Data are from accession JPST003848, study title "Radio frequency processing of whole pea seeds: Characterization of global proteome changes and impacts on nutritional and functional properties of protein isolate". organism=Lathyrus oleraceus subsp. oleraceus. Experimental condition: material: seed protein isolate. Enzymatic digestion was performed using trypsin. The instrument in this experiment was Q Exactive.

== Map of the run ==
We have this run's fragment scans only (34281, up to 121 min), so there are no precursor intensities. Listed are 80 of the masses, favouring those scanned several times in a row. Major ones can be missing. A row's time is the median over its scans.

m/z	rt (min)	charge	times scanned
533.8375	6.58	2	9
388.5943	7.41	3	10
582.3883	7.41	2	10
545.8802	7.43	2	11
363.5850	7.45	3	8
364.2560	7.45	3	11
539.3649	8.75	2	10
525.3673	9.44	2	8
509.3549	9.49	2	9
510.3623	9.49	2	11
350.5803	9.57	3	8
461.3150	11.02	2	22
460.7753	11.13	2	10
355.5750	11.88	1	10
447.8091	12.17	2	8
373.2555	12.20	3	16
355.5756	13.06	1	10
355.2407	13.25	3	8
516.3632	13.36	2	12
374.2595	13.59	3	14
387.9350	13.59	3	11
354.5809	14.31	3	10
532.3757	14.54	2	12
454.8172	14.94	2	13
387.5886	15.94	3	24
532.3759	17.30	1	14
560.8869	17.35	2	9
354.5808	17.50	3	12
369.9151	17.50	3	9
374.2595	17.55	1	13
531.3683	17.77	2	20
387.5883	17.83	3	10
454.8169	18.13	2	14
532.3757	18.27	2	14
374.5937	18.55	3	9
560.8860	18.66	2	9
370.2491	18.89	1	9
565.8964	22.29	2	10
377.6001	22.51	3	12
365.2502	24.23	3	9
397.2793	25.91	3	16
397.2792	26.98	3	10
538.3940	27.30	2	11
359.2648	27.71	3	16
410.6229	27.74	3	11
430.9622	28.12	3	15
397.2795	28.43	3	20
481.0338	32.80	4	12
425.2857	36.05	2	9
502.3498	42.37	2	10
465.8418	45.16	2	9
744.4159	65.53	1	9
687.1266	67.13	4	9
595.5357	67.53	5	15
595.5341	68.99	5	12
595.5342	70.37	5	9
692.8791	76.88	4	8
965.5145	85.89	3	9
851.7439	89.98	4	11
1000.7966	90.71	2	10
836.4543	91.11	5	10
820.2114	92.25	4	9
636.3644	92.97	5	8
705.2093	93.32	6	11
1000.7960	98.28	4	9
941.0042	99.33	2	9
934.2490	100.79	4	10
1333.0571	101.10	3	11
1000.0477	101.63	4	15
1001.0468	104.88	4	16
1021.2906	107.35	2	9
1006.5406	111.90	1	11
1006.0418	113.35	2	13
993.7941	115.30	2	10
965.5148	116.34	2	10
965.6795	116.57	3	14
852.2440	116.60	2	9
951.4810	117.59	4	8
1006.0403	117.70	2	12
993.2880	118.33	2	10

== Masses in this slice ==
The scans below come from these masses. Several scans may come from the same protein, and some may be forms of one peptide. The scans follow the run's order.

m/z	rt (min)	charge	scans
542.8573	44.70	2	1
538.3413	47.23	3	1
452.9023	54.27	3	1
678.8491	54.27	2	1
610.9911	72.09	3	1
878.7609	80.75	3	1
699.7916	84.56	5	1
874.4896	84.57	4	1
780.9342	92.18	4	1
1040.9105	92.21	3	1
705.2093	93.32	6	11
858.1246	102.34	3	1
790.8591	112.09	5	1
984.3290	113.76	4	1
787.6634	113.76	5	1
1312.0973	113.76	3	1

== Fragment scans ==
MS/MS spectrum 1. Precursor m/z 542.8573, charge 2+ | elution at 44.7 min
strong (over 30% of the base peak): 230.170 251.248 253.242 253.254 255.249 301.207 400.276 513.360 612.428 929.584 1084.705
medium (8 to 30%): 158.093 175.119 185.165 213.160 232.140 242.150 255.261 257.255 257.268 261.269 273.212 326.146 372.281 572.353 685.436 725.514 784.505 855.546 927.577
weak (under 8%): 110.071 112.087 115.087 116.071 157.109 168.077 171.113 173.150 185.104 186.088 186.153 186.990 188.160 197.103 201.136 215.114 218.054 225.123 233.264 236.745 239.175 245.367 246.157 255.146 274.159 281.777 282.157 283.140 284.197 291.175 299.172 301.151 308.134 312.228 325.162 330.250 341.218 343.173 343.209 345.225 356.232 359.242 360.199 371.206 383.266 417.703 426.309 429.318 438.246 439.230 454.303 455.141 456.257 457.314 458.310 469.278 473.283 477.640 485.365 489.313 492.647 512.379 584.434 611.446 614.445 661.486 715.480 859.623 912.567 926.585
Candidate: [+229.1629]-AVIVLQGR
How sure: almost certain, 99%
From: 60S ribosomal protein L27 (KIW84_014168, A0A9D5BME2)
Assigned peaks: y(1) +R = 175.119; y(2) +G = 232.140; y(3) +Q = 360.199; y(4) +L = 473.283; y(5) +V = 572.353; y(6) +I = 685.436; y(7) +V = 784.505; b(1) +[+229.1629]-A = 301.207; b(2) +V = 400.276; b(3) +I = 513.360; b(4) +V = 612.428; b(5) +L = 725.514; y(1)-H2O = 157.109; y(1)-NH3 = 158.093; y(2)-NH3 = 215.114; y(3)-NH3 = 343.173; y(4)-NH3 = 456.257; a(1) = 273.212; a(2) = 372.281; a(3) = 485.365; a(4) = 584.434; prec = 1084.705; internal LQG = 299.172; internal VIV = 312.228; internal VLQ = 341.218; internal IVLQ = 454.303; imm(R-NH3) = 112.087; tag ion = 230.170

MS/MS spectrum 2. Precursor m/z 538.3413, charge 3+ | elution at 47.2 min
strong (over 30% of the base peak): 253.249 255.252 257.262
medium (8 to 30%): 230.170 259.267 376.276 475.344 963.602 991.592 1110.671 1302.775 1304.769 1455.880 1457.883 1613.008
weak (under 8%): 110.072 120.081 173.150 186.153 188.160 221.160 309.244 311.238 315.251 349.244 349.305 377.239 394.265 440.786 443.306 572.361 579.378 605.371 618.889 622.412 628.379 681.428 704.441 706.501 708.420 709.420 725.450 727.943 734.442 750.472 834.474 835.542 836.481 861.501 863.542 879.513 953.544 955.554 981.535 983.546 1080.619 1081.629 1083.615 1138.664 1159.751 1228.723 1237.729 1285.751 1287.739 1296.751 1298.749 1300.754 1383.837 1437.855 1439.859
Candidate: [+229.1629]-FK[+229.1629]EQFVK[+229.1629]
How sure: almost certain, 99%
From: Aldehyde dehydrogenase (KIW84_052623, A0A9D5AFH7)
Assigned peaks: y(1) +K[+229.1629] = 376.276; y(2) +V = 475.344; y(3) +F = 622.412; y(4) +Q = 750.472; y(5) +E = 879.513; y(6)(2+) +K[+229.1629] = 618.889; b(1) +[+229.1629]-F = 377.239; b(3) +K[+229.1629]E = 863.542; b(4) +Q = 991.592; b(5) +F = 1138.664; b(6) +V = 1237.729; y(5)-H2O = 861.501; a(1) = 349.244; a(2) = 706.501; a(3) = 835.542; a(4) = 963.602; a(5) = 1110.671; prec = 1613.008; imm(F) = 120.081; tag ion = 230.170

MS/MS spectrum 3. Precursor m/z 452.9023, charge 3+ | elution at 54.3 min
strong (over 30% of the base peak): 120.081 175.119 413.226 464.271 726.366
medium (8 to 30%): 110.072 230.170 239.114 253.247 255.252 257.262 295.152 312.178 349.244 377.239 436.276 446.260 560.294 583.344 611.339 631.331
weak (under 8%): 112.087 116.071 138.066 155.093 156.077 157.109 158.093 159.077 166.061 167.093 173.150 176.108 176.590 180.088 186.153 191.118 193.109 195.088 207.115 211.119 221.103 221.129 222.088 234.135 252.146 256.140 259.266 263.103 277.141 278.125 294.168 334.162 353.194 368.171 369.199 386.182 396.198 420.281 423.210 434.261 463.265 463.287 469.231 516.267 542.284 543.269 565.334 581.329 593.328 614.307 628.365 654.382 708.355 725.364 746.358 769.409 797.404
Candidate: [+229.1629]-FSFDAFTHR
How sure: almost certain, 99%
From: Aldehyde dehydrogenase (KIW84_052623, A0A9D5AFH7)
Assigned peaks: y(1) +R = 175.119; y(2) +H = 312.178; y(3) +T = 413.226; y(3)(2+) = 207.115; y(4) +F = 560.294; y(5) +A = 631.331; y(6) +D = 746.358; b(1) +[+229.1629]-F = 377.239; b(2) +S = 464.271; b(3) +F = 611.339; b(4) +D = 726.366; b(5) +A = 797.404; y(1)-H2O = 157.109; y(1)-NH3 = 158.093; y(2)-H2O = 294.168; y(2)-NH3 = 295.152; y(3)-NH3 = 396.198; y(4)-H2O = 542.284; y(4)-NH3 = 543.269; y(5)-NH3 = 614.307; b(2)-H2O = 446.260; b(3)-H2O = 593.328; b(4)-H2O = 708.355; a(1) = 349.244; a(2) = 436.276; a(3) = 583.344; a(5) = 769.409; internal TH-CO = 211.119; internal TH-H2O = 221.103; internal TH = 239.114; internal FD = 263.103; internal FTH-H2O = 368.171; internal FTH = 386.182; imm(H) = 110.072; imm(R-NH3) = 112.087; imm(F) = 120.081; tag ion = 230.170

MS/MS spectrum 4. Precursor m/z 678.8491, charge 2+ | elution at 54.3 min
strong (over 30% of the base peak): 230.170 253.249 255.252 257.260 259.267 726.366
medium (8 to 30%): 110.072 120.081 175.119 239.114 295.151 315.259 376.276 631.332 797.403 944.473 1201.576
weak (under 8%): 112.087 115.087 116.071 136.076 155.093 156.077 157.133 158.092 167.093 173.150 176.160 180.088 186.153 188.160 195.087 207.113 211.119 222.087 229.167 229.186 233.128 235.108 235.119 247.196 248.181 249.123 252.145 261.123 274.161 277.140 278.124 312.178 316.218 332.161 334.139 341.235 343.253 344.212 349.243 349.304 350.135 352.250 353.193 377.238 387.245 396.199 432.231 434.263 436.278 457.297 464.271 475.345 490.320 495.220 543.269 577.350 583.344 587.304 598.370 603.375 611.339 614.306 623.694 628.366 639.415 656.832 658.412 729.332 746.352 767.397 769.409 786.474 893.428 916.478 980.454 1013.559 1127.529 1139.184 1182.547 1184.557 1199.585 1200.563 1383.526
Same neutral mass as scan 3, in a different charge state and at about the same time. The peaks in common include that scan's b(2), b(3), b(4), b(5), y(1), y(2), y(5) and y(6).
Candidate: [+229.1629]-FSFDAFTHR
How sure: almost certain, 99%
From: Aldehyde dehydrogenase (KIW84_052623, A0A9D5AFH7)
Assigned peaks: y(1) +R = 175.119; y(2) +H = 312.178; y(5) +AFT = 631.332; y(6) +D = 746.352; y(7) +F = 893.428; y(8) +S = 980.454; b(1) +[+229.1629]-F = 377.238; b(2) +S = 464.271; b(3) +F = 611.339; b(4) +D = 726.366; b(5) +A = 797.403; b(6) +F = 944.473; y(1)-NH3 = 158.092; y(2)-NH3 = 295.151; y(3)-NH3 = 396.199; y(4)-NH3 = 543.269; y(5)-NH3 = 614.306; y(6)-NH3 = 729.332; a(1) = 349.243; a(2) = 436.278; a(3) = 583.344; a(5) = 769.409; a(6) = 916.478; internal FDA = 334.139; internal SFD = 350.135; imm(H) = 110.072; imm(R-NH3) = 112.087; imm(F) = 120.081; tag ion = 230.170

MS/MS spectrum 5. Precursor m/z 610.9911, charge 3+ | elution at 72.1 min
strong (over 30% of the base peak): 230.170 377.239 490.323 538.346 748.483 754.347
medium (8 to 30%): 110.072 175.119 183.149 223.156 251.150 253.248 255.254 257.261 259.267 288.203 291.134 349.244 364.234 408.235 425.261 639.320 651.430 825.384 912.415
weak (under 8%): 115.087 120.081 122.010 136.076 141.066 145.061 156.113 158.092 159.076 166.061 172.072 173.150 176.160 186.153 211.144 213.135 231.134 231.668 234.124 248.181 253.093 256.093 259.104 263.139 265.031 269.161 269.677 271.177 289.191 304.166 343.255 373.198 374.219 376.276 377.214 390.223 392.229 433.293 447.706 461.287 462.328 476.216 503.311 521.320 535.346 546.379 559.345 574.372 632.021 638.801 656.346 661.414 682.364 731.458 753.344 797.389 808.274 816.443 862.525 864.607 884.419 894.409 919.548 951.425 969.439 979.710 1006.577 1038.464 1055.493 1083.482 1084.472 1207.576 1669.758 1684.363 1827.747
Candidate: [+229.1629]-FLC[+45.9877]DASGNPILHLR
How sure: highly likely, 90%
From: Protein LURP-one-related 15 (KIW84_060722, A0A9D5A5K7)
Assigned peaks: y(1) +R = 175.119; y(2) +L = 288.203; y(3) +H = 425.261; y(3)(2+) = 213.135; y(4) +L = 538.346; y(4)(2+) = 269.677; y(5) +I = 651.430; y(6) +P = 748.483; y(7) +N = 862.525; y(8) +G = 919.548; y(9) +S = 1006.577; b(1) +[+229.1629]-F = 377.239; b(2) +L = 490.323; b(3) +C[+45.9877] = 639.320; b(4) +D = 754.347; b(5) +A = 825.384; b(6) +S = 912.415; b(7) +G = 969.439; b(8) +N = 1083.482; y(1)-NH3 = 158.092; y(2)-NH3 = 271.177; y(3)-NH3 = 408.235; y(4)-NH3 = 521.320; y(6)-NH3 = 731.458; b(6)-H2O = 894.409; b(7)-H2O = 951.425; a(1) = 349.244; a(2) = 462.328; a(5) = 797.389; a(6) = 884.419; internal AS-H2O = 141.066; internal SG = 145.061; internal AS = 159.076; internal GN = 172.072; internal PI-CO = 183.149; internal PI = 211.144; internal LH-CO = 223.156; internal LH = 251.150; internal SGN = 259.104; internal C[+45.9877]D = 265.031; internal ILH = 364.234; internal PILH = 461.287; internal PILHL = 574.372; imm(H) = 110.072; imm(F) = 120.081; tag ion = 230.170

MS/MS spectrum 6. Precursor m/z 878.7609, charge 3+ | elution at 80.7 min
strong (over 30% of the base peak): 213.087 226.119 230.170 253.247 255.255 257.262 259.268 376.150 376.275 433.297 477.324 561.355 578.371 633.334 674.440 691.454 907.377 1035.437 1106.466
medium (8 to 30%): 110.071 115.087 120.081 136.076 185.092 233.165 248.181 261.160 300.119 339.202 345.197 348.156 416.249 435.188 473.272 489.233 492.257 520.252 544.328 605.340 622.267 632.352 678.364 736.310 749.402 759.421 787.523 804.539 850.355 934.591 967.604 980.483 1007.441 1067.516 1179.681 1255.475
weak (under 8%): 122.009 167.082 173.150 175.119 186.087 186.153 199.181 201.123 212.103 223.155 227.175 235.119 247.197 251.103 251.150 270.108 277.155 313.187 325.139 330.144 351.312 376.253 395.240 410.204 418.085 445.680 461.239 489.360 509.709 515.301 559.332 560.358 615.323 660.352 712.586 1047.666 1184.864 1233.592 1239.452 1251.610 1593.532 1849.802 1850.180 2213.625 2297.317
Candidate: [+229.1629]-WGC[+45.9877]NNGQAC[+45.9877]ISPDYLITTK[+229.1629]
How sure: more likely than not, 75%
Close rivals: [+229.1629]-WGC[+45.9877]NNGQAC[+45.9877]ISPDYIITTK[+229.1629] - less likely, 15%
The sequence fits with Ile and with Leu.
From: Aldehyde dehydrogenase (KIW84_052623, A0A9D5AFH7)
Assigned peaks (first sequence): y(1) +K[+229.1629] = 376.275; y(2) +T = 477.324; y(3) +T = 578.371; y(4) +I = 691.454; y(5) +L = 804.539; y(6) +Y = 967.604; y(8) +PD = 1179.681; b(1) +[+229.1629]-W = 416.249; b(2) +G = 473.272; b(3) +C[+45.9877] = 622.267; b(4) +N = 736.310; b(5) +N = 850.355; b(6) +G = 907.377; b(7) +Q = 1035.437; b(8) +A = 1106.466; b(9) +C[+45.9877] = 1255.475; y(3)-H2O = 560.358; a(7) = 1007.441; internal SPD = 300.119; internal PDY = 376.150; internal PDYL = 489.233; imm(Y) = 136.076; tag ion = 230.170

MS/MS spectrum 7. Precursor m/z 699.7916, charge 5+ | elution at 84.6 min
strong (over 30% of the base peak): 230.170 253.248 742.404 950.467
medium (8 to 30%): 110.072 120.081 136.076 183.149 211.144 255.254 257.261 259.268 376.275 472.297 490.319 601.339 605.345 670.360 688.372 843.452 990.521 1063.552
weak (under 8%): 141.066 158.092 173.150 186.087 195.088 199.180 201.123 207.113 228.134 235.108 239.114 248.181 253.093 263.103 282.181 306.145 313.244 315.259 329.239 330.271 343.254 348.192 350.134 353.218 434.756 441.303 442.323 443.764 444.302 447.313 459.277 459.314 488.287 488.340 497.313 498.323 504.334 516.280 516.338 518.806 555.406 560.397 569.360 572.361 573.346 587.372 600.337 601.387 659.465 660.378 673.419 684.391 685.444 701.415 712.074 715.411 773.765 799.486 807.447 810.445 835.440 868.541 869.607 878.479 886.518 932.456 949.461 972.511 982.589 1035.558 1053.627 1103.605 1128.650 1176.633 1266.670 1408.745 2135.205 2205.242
Candidate: [+229.1629]-LEESFDLINAGTK[+229.1629]PLAAYLFTHDNK[+229.1629]
How sure: almost certain, 99%
From: Aldehyde dehydrogenase (KIW84_052623, A0A9D5AFH7)
Assigned peaks: y(1) +K[+229.1629] = 376.275; y(2) +N = 490.319; y(3) +D = 605.345; y(4) +H = 742.404; y(5) +T = 843.452; y(6) +F = 990.521; y(7) +L = 1103.605; y(8) +Y = 1266.670; y(10) +AA = 1408.745; y(15)(3+) = 712.074; y(16) +A = 2205.242; y(17)(3+) +N = 773.765; b(1) +[+229.1629]-L = 343.254; b(2) +E = 472.297; b(3) +E = 601.339; b(4) +S = 688.372; b(5) +F = 835.440; b(6) +D = 950.467; b(7) +L = 1063.552; b(8) +I = 1176.633; y(6)-H2O = 972.511; b(4)-H2O = 670.360; b(6)-H2O = 932.456; a(1) = 315.259; a(2) = 444.302; a(3) = 573.346; a(4) = 660.378; a(5) = 807.447; a(7) = 1035.558; internal NA-CO = 158.092; internal PL-CO = 183.149; internal NA = 186.087; internal SF-CO = 207.113; internal PL = 211.144; internal IN = 228.134; internal SF = 235.108; internal TH = 239.114; internal HD = 253.093; internal FD = 263.103; internal PLA = 282.181; internal AAY = 306.145; internal AYL = 348.192; internal SFD = 350.134; internal PLAA = 353.218; internal TK[+229.1629]-H2O = 441.303; internal TK[+229.1629] = 459.314; internal GTK[+229.1629]-H2O = 498.323; internal PLAAY = 516.280; internal GTK[+229.1629] = 516.338; internal AGTK[+229.1629] = 587.372; imm(H) = 110.072; imm(F) = 120.081; imm(Y) = 136.076; tag ion = 230.170

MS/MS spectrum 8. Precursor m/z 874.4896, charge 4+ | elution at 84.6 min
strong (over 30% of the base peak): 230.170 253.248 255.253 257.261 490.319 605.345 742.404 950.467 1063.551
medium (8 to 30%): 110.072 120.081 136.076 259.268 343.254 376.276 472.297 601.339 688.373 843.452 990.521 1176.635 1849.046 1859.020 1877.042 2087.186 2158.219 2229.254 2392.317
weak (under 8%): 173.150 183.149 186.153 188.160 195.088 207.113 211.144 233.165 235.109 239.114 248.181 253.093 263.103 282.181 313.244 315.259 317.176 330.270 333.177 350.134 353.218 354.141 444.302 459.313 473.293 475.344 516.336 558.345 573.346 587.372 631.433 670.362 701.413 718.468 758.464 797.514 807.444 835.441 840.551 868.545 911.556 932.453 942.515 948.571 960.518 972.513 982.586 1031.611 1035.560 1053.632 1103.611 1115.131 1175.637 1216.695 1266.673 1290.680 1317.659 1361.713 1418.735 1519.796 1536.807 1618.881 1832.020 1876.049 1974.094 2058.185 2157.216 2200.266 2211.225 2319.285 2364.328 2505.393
Same neutral mass as scan 7, at another charge and at about the same time. Recurring here: scan 7's y(1), y(2), y(3), y(4), y(5), y(6), y(7) and y(8).
Candidate: [+229.1629]-LEESFDLINAGTK[+229.1629]PLAAYLFTHDNK[+229.1629]
How sure: almost certain, 99%
From: Aldehyde dehydrogenase (KIW84_052623, A0A9D5AFH7)
Assigned peaks: y(1) +K[+229.1629] = 376.276; y(2) +N = 490.319; y(3) +D = 605.345; y(4) +H = 742.404; y(5) +T = 843.452; y(6) +F = 990.521; y(7) +L = 1103.611; y(8) +Y = 1266.673; y(12) = 1618.881; y(17) = 2319.285; y(18)(2+) +I = 1216.695; b(1) +[+229.1629]-L = 343.254; b(2) +E = 472.297; b(3) +E = 601.339; b(4) +S = 688.373; b(5) +F = 835.441; b(6) +D = 950.467; b(7) +L = 1063.551; b(8) +I = 1176.635; b(9) +N = 1290.680; b(10) +A = 1361.713; b(11) +G = 1418.735; b(12) +T = 1519.796; b(13) +K[+229.1629] = 1877.042; b(14) +P = 1974.094; b(15) +L = 2087.186; b(16) +A = 2158.219; b(17) +A = 2229.254; b(17)(2+) = 1115.131; b(18) +Y = 2392.317; b(19) +L = 2505.393; y(2)-NH3 = 473.293; y(6)-H2O = 972.513; b(4)-H2O = 670.362; b(6)-H2O = 932.453; b(13)-H2O = 1859.020; b(17)-H2O = 2211.225; a(1) = 315.259; a(2) = 444.302; a(3) = 573.346; a(5) = 807.444; a(7) = 1035.560; a(13) = 1849.046; a(18) = 2364.328; internal PL-CO = 183.149; internal SF-CO = 207.113; internal PL = 211.144; internal SF = 235.109; internal TH = 239.114; internal HD = 253.093; internal FD = 263.103; internal PLA = 282.181; internal SFD = 350.134; internal PLAA = 353.218; internal THD = 354.141; internal TK[+229.1629] = 459.313; internal GTK[+229.1629] = 516.336; internal AGTK[+229.1629] = 587.372; imm(H) = 110.072; imm(F) = 120.081; imm(Y) = 136.076; tag ion = 230.170

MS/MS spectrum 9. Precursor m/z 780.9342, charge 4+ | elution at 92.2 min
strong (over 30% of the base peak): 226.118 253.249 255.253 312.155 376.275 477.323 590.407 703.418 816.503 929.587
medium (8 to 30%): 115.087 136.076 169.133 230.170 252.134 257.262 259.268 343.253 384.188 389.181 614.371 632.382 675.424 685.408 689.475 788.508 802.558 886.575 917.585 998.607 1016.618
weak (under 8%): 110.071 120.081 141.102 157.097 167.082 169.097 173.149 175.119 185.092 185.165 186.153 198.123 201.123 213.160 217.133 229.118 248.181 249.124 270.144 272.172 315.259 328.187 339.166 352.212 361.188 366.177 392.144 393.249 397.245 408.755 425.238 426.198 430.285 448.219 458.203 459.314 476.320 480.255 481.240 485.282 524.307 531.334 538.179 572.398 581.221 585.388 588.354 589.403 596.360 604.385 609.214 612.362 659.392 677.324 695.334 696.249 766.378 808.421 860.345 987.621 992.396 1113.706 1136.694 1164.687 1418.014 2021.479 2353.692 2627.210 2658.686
Candidate: [+229.1629]-LSTTAIISPQYC[+45.9877]APATNPVDLVITK[+229.1629]
How sure: highly likely, 90%
From: Protein LURP-one-related 15 (KIW84_060722, A0A9D5A5K7)
Assigned peaks: y(1) +K[+229.1629] = 376.275; y(2) +T = 477.323; y(3) +I = 590.407; y(4) +V = 689.475; y(5) +L = 802.558; y(6) +D = 917.585; y(8) +PV = 1113.706; b(1) +[+229.1629]-L = 343.253; b(2) +S = 430.285; b(3) +T = 531.334; b(4) +T = 632.382; b(5) +A = 703.418; b(6) +I = 816.503; b(7) +I = 929.587; b(8) +S = 1016.618; y(2)-H2O = 459.314; y(3)-H2O = 572.398; b(5)-H2O = 685.408; b(8)-H2O = 998.607; a(1) = 315.259; a(4) = 604.385; a(5) = 675.424; a(6) = 788.508; internal AP-CO = 141.102; internal SP-CO = 157.097; internal SP-H2O = 167.082; internal AP = 169.097; internal SP = 185.092; internal LV-CO = 185.165; internal PQ-CO = 198.123; internal IS = 201.123; internal LV = 213.160; internal PQ = 226.118; internal DL = 229.118; internal PAT-H2O = 252.134; internal PAT = 270.144; internal PVD = 312.155; internal VDL = 328.187; internal PATN = 384.188; internal PQY = 389.181; internal PVDL = 425.238; internal NPVD = 426.198; internal PATNP = 481.240; internal PVDLV = 524.307; internal PQYC[+45.9877] = 538.179; internal PQYC[+45.9877]A = 609.214; imm(Y) = 136.076; tag ion = 230.170

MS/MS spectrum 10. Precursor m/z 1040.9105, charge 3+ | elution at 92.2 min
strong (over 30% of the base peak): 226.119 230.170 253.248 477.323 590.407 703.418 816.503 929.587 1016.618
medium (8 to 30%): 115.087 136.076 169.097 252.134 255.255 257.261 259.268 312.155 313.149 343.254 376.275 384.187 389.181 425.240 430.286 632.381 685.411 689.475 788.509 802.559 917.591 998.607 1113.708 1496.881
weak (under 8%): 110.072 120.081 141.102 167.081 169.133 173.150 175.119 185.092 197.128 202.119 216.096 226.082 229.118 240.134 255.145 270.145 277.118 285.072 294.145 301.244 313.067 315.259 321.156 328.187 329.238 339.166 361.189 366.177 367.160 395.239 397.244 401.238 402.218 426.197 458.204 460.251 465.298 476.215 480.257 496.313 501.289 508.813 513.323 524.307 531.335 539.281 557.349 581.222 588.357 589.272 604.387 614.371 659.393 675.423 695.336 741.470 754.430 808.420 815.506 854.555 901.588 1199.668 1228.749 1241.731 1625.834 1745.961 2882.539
The same neutral mass as scan 9, in a different charge state and at about the same time. Recurring here: scan 9's b(8), y(1), y(2), y(3), y(4), y(5), y(6) and y(8).
Candidate: [+229.1629]-LSTTAIISPQYC[+45.9877]APATNPVDLVITK[+229.1629]
How sure: highly likely, 90%
From: Protein LURP-one-related 15 (KIW84_060722, A0A9D5A5K7)
Assigned peaks: y(1) +K[+229.1629] = 376.275; y(2) +T = 477.323; y(3) +I = 590.407; y(4) +V = 689.475; y(5) +L = 802.559; y(6) +D = 917.591; y(8) +PV = 1113.708; y(12) = 1496.881; b(1) +[+229.1629]-L = 343.254; b(2) +S = 430.286; b(3) +T = 531.335; b(4) +T = 632.381; b(5) +A = 703.418; b(6) +I = 816.503; b(7) +I = 929.587; b(8) +S = 1016.618; b(10) +PQ = 1241.731; b(3)-H2O = 513.323; b(5)-H2O = 685.411; b(8)-H2O = 998.607; a(1) = 315.259; a(4) = 604.387; a(5) = 675.423; a(6) = 788.509; a(7) = 901.588; internal AP-CO = 141.102; internal SP-H2O = 167.081; internal AP = 169.097; internal PV-CO = 169.133; internal SP = 185.092; internal PV = 197.128; internal TN = 216.096; internal PQ = 226.119; internal DL = 229.118; internal APA = 240.134; internal PAT-H2O = 252.134; internal PAT = 270.145; internal YC[+45.9877]-CO = 285.072; internal PVD = 312.155; internal YC[+45.9877] = 313.067; internal SPQ = 313.149; internal VDL = 328.187; internal PATN = 384.187; internal PQY = 389.181; internal PVDL = 425.240; internal NPVD = 426.197; internal SPQY = 476.215; internal PVDLV = 524.307; imm(Y) = 136.076; tag ion = 230.170

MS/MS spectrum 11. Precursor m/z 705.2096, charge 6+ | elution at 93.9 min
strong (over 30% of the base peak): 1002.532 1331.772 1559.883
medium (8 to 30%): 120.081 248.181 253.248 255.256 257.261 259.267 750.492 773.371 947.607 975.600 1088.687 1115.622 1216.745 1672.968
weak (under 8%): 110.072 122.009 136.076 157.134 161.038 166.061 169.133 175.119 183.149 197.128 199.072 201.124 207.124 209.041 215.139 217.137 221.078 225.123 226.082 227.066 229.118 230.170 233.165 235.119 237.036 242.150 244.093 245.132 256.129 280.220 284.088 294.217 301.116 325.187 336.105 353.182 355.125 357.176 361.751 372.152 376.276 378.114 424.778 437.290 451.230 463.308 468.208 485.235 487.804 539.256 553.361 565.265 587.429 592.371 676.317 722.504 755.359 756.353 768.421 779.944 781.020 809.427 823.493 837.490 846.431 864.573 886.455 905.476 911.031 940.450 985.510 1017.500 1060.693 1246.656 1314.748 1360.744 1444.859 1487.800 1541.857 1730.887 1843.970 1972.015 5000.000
Candidate: unidentified

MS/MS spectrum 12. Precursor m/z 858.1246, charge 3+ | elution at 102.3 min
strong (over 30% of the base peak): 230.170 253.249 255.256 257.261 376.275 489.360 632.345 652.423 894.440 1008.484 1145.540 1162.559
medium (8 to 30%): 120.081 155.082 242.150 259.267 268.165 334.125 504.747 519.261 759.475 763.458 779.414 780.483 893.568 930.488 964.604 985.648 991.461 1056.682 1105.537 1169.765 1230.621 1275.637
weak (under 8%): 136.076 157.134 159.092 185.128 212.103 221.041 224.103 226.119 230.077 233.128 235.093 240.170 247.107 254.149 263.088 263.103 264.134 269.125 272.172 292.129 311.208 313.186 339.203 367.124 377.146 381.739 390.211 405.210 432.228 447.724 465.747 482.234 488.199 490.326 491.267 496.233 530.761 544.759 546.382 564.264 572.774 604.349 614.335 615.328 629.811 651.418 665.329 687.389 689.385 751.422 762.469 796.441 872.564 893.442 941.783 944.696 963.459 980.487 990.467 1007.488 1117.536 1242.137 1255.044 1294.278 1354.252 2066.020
Candidate: [+229.1629]-DSSLFDNPGLAC[+45.9877]LALQYIK[+229.1629]
How sure: highly likely, 90%
From: Ferredoxin-like protein (KIW84_051204, A0A9D4WNI8)
Assigned peaks: y(1) +K[+229.1629] = 376.275; y(2) +I = 489.360; y(3) +Y = 652.423; y(4) +Q = 780.483; y(5) +L = 893.568; y(6) +A = 964.604; b(2) +[+229.1629]-DS = 432.228; b(3) +S = 519.261; b(4) +L = 632.345; b(5) +F = 779.414; b(6) +D = 894.440; b(7) +N = 1008.484; b(8) +P = 1105.537; b(9) +G = 1162.559; b(10) +L = 1275.637; y(4)-H2O = 762.469; y(4)-NH3 = 763.458; b(4)-H2O = 614.335; b(7)-H2O = 990.467; b(7)-NH3 = 991.461; b(9)-NH3 = 1145.540; a(3) = 491.267; a(4) = 604.349; a(5) = 751.422; a(7) = 980.487; internal PG = 155.082; internal LA-CO = 157.134; internal LA = 185.128; internal NP = 212.103; internal AC[+45.9877] = 221.041; internal DN = 230.077; internal C[+45.9877]L-CO = 235.093; internal LQ = 242.150; internal C[+45.9877]L = 263.088; internal FD = 263.103; internal QY-CO = 264.134; internal PGL = 268.165; internal NPG = 269.125; internal QY = 292.129; internal ALQ = 313.186; internal LAC[+45.9877] = 334.125; internal PGLA = 339.203; internal FDN = 377.146; internal LQY = 405.210; internal PGLAC[+45.9877] = 488.199; imm(F) = 120.081; imm(Y) = 136.076; tag ion = 230.170

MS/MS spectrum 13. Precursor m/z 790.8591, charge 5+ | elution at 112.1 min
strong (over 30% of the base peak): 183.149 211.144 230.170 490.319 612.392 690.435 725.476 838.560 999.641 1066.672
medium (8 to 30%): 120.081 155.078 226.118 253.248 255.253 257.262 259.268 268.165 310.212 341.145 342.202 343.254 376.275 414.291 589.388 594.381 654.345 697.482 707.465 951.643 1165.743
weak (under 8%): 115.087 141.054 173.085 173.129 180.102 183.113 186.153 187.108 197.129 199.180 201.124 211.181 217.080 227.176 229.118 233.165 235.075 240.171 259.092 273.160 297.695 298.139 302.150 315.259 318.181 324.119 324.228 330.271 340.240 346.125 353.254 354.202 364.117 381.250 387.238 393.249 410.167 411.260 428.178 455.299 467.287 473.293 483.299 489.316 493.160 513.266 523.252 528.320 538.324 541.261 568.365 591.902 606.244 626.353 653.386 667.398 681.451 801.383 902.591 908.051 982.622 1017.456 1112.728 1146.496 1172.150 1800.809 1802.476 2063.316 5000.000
Candidate: [+229.1629]-IAPTILLDVPQDSLIM[+15.9949]SEEIFGPLLPIVTVNK[+229.1629]
How sure: highly likely, 90%
From: Aldehyde dehydrogenase (KIW84_052623, A0A9D5AFH7)
Assigned peaks: y(1) +K[+229.1629] = 376.275; y(2) +N = 490.319; y(3) +V = 589.388; y(4) +T = 690.435; y(6) +IV = 902.591; y(7) +P = 999.641; y(8) +L = 1112.728; b(1) +[+229.1629]-I = 343.254; b(2) +A = 414.291; b(4) +PT = 612.392; b(5) +I = 725.476; b(6) +L = 838.560; b(7) +L = 951.643; b(8) +D = 1066.672; b(9) +V = 1165.743; y(2)-NH3 = 473.293; y(7)-NH3 = 982.622; b(4)-H2O = 594.381; b(5)-H2O = 707.465; a(1) = 315.259; a(5) = 697.482; internal SL-CO = 173.129; internal SL-H2O = 183.113; internal PL-CO = 183.149; internal VP = 197.129; internal IL-CO = 199.180; internal SL = 201.124; internal PL = 211.144; internal PQ = 226.118; internal IL = 227.176; internal LD = 229.118; internal M[+15.9949]S = 235.075; internal EE = 259.092; internal GPL = 268.165; internal FGP = 302.150; internal PIV = 310.212; internal IFG = 318.181; internal PLL = 324.228; internal PQD = 341.145; internal LLD = 342.202; internal SEE = 346.125; internal M[+15.9949]SE = 364.117; internal GPLL = 381.250; internal PIVT = 411.260; internal PQDS = 428.178; internal M[+15.9949]SEE = 493.160; internal PQDSL = 541.261; internal PTILLD = 653.386; internal PQDSLI = 654.345; imm(F) = 120.081; tag ion = 230.170

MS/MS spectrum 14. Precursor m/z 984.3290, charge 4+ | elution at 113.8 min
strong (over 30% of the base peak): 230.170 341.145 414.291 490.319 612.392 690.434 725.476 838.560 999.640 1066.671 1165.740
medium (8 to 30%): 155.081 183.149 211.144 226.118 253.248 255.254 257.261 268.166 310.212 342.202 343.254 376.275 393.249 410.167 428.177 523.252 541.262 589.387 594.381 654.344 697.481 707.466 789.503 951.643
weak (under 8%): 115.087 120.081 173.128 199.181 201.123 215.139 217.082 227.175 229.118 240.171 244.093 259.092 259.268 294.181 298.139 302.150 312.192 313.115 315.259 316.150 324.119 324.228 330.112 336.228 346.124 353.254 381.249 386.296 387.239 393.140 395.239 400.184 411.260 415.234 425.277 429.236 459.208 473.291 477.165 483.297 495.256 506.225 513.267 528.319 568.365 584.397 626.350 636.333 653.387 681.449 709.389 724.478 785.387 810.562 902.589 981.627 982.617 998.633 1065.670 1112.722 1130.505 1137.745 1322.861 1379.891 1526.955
Compared with scan 13, this peptide measures about 15.97 Da lighter. Shared peaks include that scan's b(9), y(1), y(2), y(3), y(4), y(6), y(7) and y(8).
Candidate: [+229.1629]-IAPTILLDVPQDSLIMSEEIFGPLLPIVTVNK[+229.1629]
How sure: highly likely, 90%
From: Aldehyde dehydrogenase (KIW84_052623, A0A9D5AFH7)
Assigned peaks: y(1) +K[+229.1629] = 376.275; y(2) +N = 490.319; y(3) +V = 589.387; y(4) +T = 690.434; y(5) +V = 789.503; y(6) +I = 902.589; y(7) +P = 999.640; y(8) +L = 1112.722; y(10) +PL = 1322.861; y(11) +G = 1379.891; y(12) +F = 1526.955; b(1) +[+229.1629]-I = 343.254; b(2) +A = 414.291; b(4) +PT = 612.392; b(5) +I = 725.476; b(6) +L = 838.560; b(7) +L = 951.643; b(8) +D = 1066.671; b(9) +V = 1165.740; y(2)-NH3 = 473.291; y(7)-H2O = 981.627; y(7)-NH3 = 982.617; b(4)-H2O = 594.381; b(5)-H2O = 707.466; a(1) = 315.259; a(2) = 386.296; a(4) = 584.397; a(5) = 697.481; a(6) = 810.562; a(9) = 1137.745; internal GP = 155.081; internal SL-CO = 173.128; internal PL-CO = 183.149; internal IL-CO = 199.181; internal SL = 201.123; internal PL = 211.144; internal TI = 215.139; internal SE = 217.082; internal PQ = 226.118; internal IL = 227.175; internal LD = 229.118; internal QD = 244.093; internal EE = 259.092; internal GPL = 268.166; internal PTI-H2O = 294.181; internal DSL-H2O = 298.139; internal FGP = 302.150; internal PIV = 310.212; internal PTI = 312.192; internal DSL = 316.150; internal PLL = 324.228; internal PQD = 341.145; internal LLD = 342.202; internal SEE = 346.124; internal GPLL = 381.249; internal PIVT = 411.260; internal IFGP = 415.234; internal PTIL = 425.277; internal PQDS = 428.177; internal DSLI = 429.236; internal SEEI = 459.208; internal MSEE = 477.165; internal PQDSL = 541.262; internal PTILLD = 653.387; internal PQDSLI = 654.344; imm(F) = 120.081; tag ion = 230.170

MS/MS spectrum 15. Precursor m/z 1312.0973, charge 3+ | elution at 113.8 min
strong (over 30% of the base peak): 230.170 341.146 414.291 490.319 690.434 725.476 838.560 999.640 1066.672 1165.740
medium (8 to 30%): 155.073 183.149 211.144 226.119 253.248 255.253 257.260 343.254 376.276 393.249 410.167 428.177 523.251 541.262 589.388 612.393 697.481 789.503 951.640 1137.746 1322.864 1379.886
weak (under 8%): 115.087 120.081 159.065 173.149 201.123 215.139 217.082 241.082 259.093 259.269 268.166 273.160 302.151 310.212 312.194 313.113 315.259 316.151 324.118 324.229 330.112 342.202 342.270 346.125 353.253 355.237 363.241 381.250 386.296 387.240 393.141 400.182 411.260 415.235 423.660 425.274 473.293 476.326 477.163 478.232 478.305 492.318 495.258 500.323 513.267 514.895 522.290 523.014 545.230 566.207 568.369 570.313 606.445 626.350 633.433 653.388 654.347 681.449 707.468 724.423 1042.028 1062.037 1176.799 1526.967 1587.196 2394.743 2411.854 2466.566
The same neutral mass as scan 14, in a different charge state and at about the same time. The peaks in common include that scan's y(1), y(2), y(3), y(4), y(5), y(7), y(10) and y(11).
Candidate: [+229.1629]-IAPTILLDVPQDSLIMSEEIFGPLLPIVTVNK[+229.1629]
How sure: almost certain, 99%
From: Aldehyde dehydrogenase (KIW84_052623, A0A9D5AFH7)
Assigned peaks: y(1) +K[+229.1629] = 376.276; y(2) +N = 490.319; y(3) +V = 589.388; y(4) +T = 690.434; y(5) +V = 789.503; y(7) +PI = 999.640; y(7)(2+) = 500.323; y(10) +PLL = 1322.864; y(11) +G = 1379.886; b(1) +[+229.1629]-I = 343.254; b(2) +A = 414.291; b(4) +PT = 612.393; b(5) +I = 725.476; b(6) +L = 838.560; b(7) +L = 951.640; b(8) +D = 1066.672; b(9) +V = 1165.740; y(2)-NH3 = 473.293; b(5)-H2O = 707.468; a(1) = 315.259; a(2) = 386.296; a(5) = 697.481; a(9) = 1137.746; internal PL-CO = 183.149; internal SL = 201.123; internal PL = 211.144; internal TI = 215.139; internal SE = 217.082; internal PQ = 226.119; internal EE-H2O = 241.082; internal EE = 259.093; internal GPL = 268.166; internal FGP = 302.151; internal PIV = 310.212; internal PTI = 312.194; internal DSL = 316.151; internal PLL = 324.229; internal PQD = 341.146; internal LLD = 342.202; internal SEE = 346.125; internal GPLL = 381.250; internal PIVT = 411.260; internal IFGP = 415.235; internal PTIL = 425.274; internal PQDS = 428.177; internal MSEE = 477.163; internal PQDSL = 541.262; internal PLLPIV = 633.433; internal PTILLD = 653.388; internal PQDSLI = 654.347; imm(F) = 120.081; tag ion = 230.170

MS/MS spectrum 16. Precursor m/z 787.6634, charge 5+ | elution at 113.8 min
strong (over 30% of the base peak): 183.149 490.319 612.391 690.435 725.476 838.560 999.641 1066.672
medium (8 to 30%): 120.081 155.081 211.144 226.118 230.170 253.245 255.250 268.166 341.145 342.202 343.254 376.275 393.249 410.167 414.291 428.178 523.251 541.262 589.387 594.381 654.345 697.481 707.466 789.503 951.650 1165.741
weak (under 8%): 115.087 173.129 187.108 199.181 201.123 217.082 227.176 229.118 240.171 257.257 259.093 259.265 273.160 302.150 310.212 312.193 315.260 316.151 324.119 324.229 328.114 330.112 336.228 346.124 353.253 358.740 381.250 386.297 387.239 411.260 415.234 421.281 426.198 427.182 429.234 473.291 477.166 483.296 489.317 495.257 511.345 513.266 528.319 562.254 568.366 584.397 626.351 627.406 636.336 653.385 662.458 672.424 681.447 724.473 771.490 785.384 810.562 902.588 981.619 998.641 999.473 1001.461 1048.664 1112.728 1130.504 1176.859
Same neutral mass as scan 14, at another charge and at about the same time. The peaks in common include scan 14's y(1), y(2), y(3), y(4), y(5), y(6), y(7) and y(8).
Candidate: [+229.1629]-IAPTILLDVPQDSLIMSEEIFGPLLPIVTVNK[+229.1629]
How sure: almost certain, 99%
From: Aldehyde dehydrogenase (KIW84_052623, A0A9D5AFH7)
Assigned peaks: y(1) +K[+229.1629] = 376.275; y(2) +N = 490.319; y(3) +V = 589.387; y(4) +T = 690.435; y(5) +V = 789.503; y(6) +I = 902.588; y(7) +P = 999.641; y(8) +L = 1112.728; b(1) +[+229.1629]-I = 343.254; b(2) +A = 414.291; b(3) +P = 511.345; b(4) +T = 612.391; b(5) +I = 725.476; b(6) +L = 838.560; b(7) +L = 951.650; b(8) +D = 1066.672; b(9) +V = 1165.741; y(2)-NH3 = 473.291; y(4)-H2O = 672.424; y(5)-H2O = 771.490; b(4)-H2O = 594.381; b(5)-H2O = 707.466; b(8)-H2O = 1048.664; a(1) = 315.260; a(2) = 386.297; a(4) = 584.397; a(5) = 697.481; a(6) = 810.562; internal GP = 155.081; internal SL-CO = 173.129; internal PL-CO = 183.149; internal IL-CO = 199.181; internal SL = 201.123; internal PL = 211.144; internal SE = 217.082; internal PQ = 226.118; internal IL = 227.176; internal LD = 229.118; internal EE = 259.093; internal GPL = 268.166; internal FGP = 302.150; internal PIV = 310.212; internal PTI = 312.193; internal DSL = 316.151; internal PLL = 324.229; internal SEE-H2O = 328.114; internal PQD = 341.145; internal LLD = 342.202; internal SEE = 346.124; internal GPLL = 381.250; internal PIVT = 411.260; internal IFGP = 415.234; internal PLLP = 421.281; internal PQDS = 428.178; internal DSLI = 429.234; internal MSEE = 477.166; internal PQDSL = 541.262; internal PTILLD = 653.385; internal PQDSLI = 654.345; imm(F) = 120.081; tag ion = 230.170

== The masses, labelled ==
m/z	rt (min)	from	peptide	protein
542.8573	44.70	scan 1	[+229.1629]-AVIVLQGR	60S ribosomal protein L27 (A0A9D5BME2)
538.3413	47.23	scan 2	[+229.1629]-FK[+229.1629]EQFVK[+229.1629]	Aldehyde dehydrogenase (A0A9D5AFH7)
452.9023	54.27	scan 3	[+229.1629]-FSFDAFTHR	Aldehyde dehydrogenase (A0A9D5AFH7)
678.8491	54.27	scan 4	[+229.1629]-FSFDAFTHR	Aldehyde dehydrogenase (A0A9D5AFH7)
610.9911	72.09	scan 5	[+229.1629]-FLC[+45.9877]DASGNPILHLR	Protein LURP-one-related 15 (A0A9D5A5K7)
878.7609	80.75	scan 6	[+229.1629]-WGC[+45.9877]NNGQAC[+45.9877]ISPDYLITTK[+229.1629] (I or L uncertain)	Aldehyde dehydrogenase (A0A9D5AFH7)
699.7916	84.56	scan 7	[+229.1629]-LEESFDLINAGTK[+229.1629]PLAAYLFTHDNK[+229.1629]	Aldehyde dehydrogenase (A0A9D5AFH7)
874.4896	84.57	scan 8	[+229.1629]-LEESFDLINAGTK[+229.1629]PLAAYLFTHDNK[+229.1629]	Aldehyde dehydrogenase (A0A9D5AFH7)
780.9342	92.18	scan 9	[+229.1629]-LSTTAIISPQYC[+45.9877]APATNPVDLVITK[+229.1629]	Protein LURP-one-related 15 (A0A9D5A5K7)
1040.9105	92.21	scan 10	[+229.1629]-LSTTAIISPQYC[+45.9877]APATNPVDLVITK[+229.1629]	Protein LURP-one-related 15 (A0A9D5A5K7)
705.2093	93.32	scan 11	unknown	-
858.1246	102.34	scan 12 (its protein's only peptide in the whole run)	[+229.1629]-DSSLFDNPGLAC[+45.9877]LALQYIK[+229.1629]	Ferredoxin-like protein (A0A9D4WNI8) (rests on one peptide)
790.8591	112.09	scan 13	[+229.1629]-IAPTILLDVPQDSLIM[+15.9949]SEEIFGPLLPIVTVNK[+229.1629]	Aldehyde dehydrogenase (A0A9D5AFH7)
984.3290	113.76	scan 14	[+229.1629]-IAPTILLDVPQDSLIMSEEIFGPLLPIVTVNK[+229.1629]	Aldehyde dehydrogenase (A0A9D5AFH7)
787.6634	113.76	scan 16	[+229.1629]-IAPTILLDVPQDSLIMSEEIFGPLLPIVTVNK[+229.1629]	Aldehyde dehydrogenase (A0A9D5AFH7)
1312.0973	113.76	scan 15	[+229.1629]-IAPTILLDVPQDSLIMSEEIFGPLLPIVTVNK[+229.1629]	Aldehyde dehydrogenase (A0A9D5AFH7)

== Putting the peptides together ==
- Scans 2, 3, 4, 6, 7, 8, 13, 14, 15 and 16: 5 peptides of Aldehyde dehydrogenase (KIW84_052623, A0A9D5AFH7). These scans cover residues 241-259, 325-388 and 426-434 of its 480 residues.
- Scans 5, 9 and 10: 2 peptides of Protein LURP-one-related 15 (KIW84_060722, A0A9D5A5K7). These scans cover residues 7-31 and 67-80 of its 192 residues.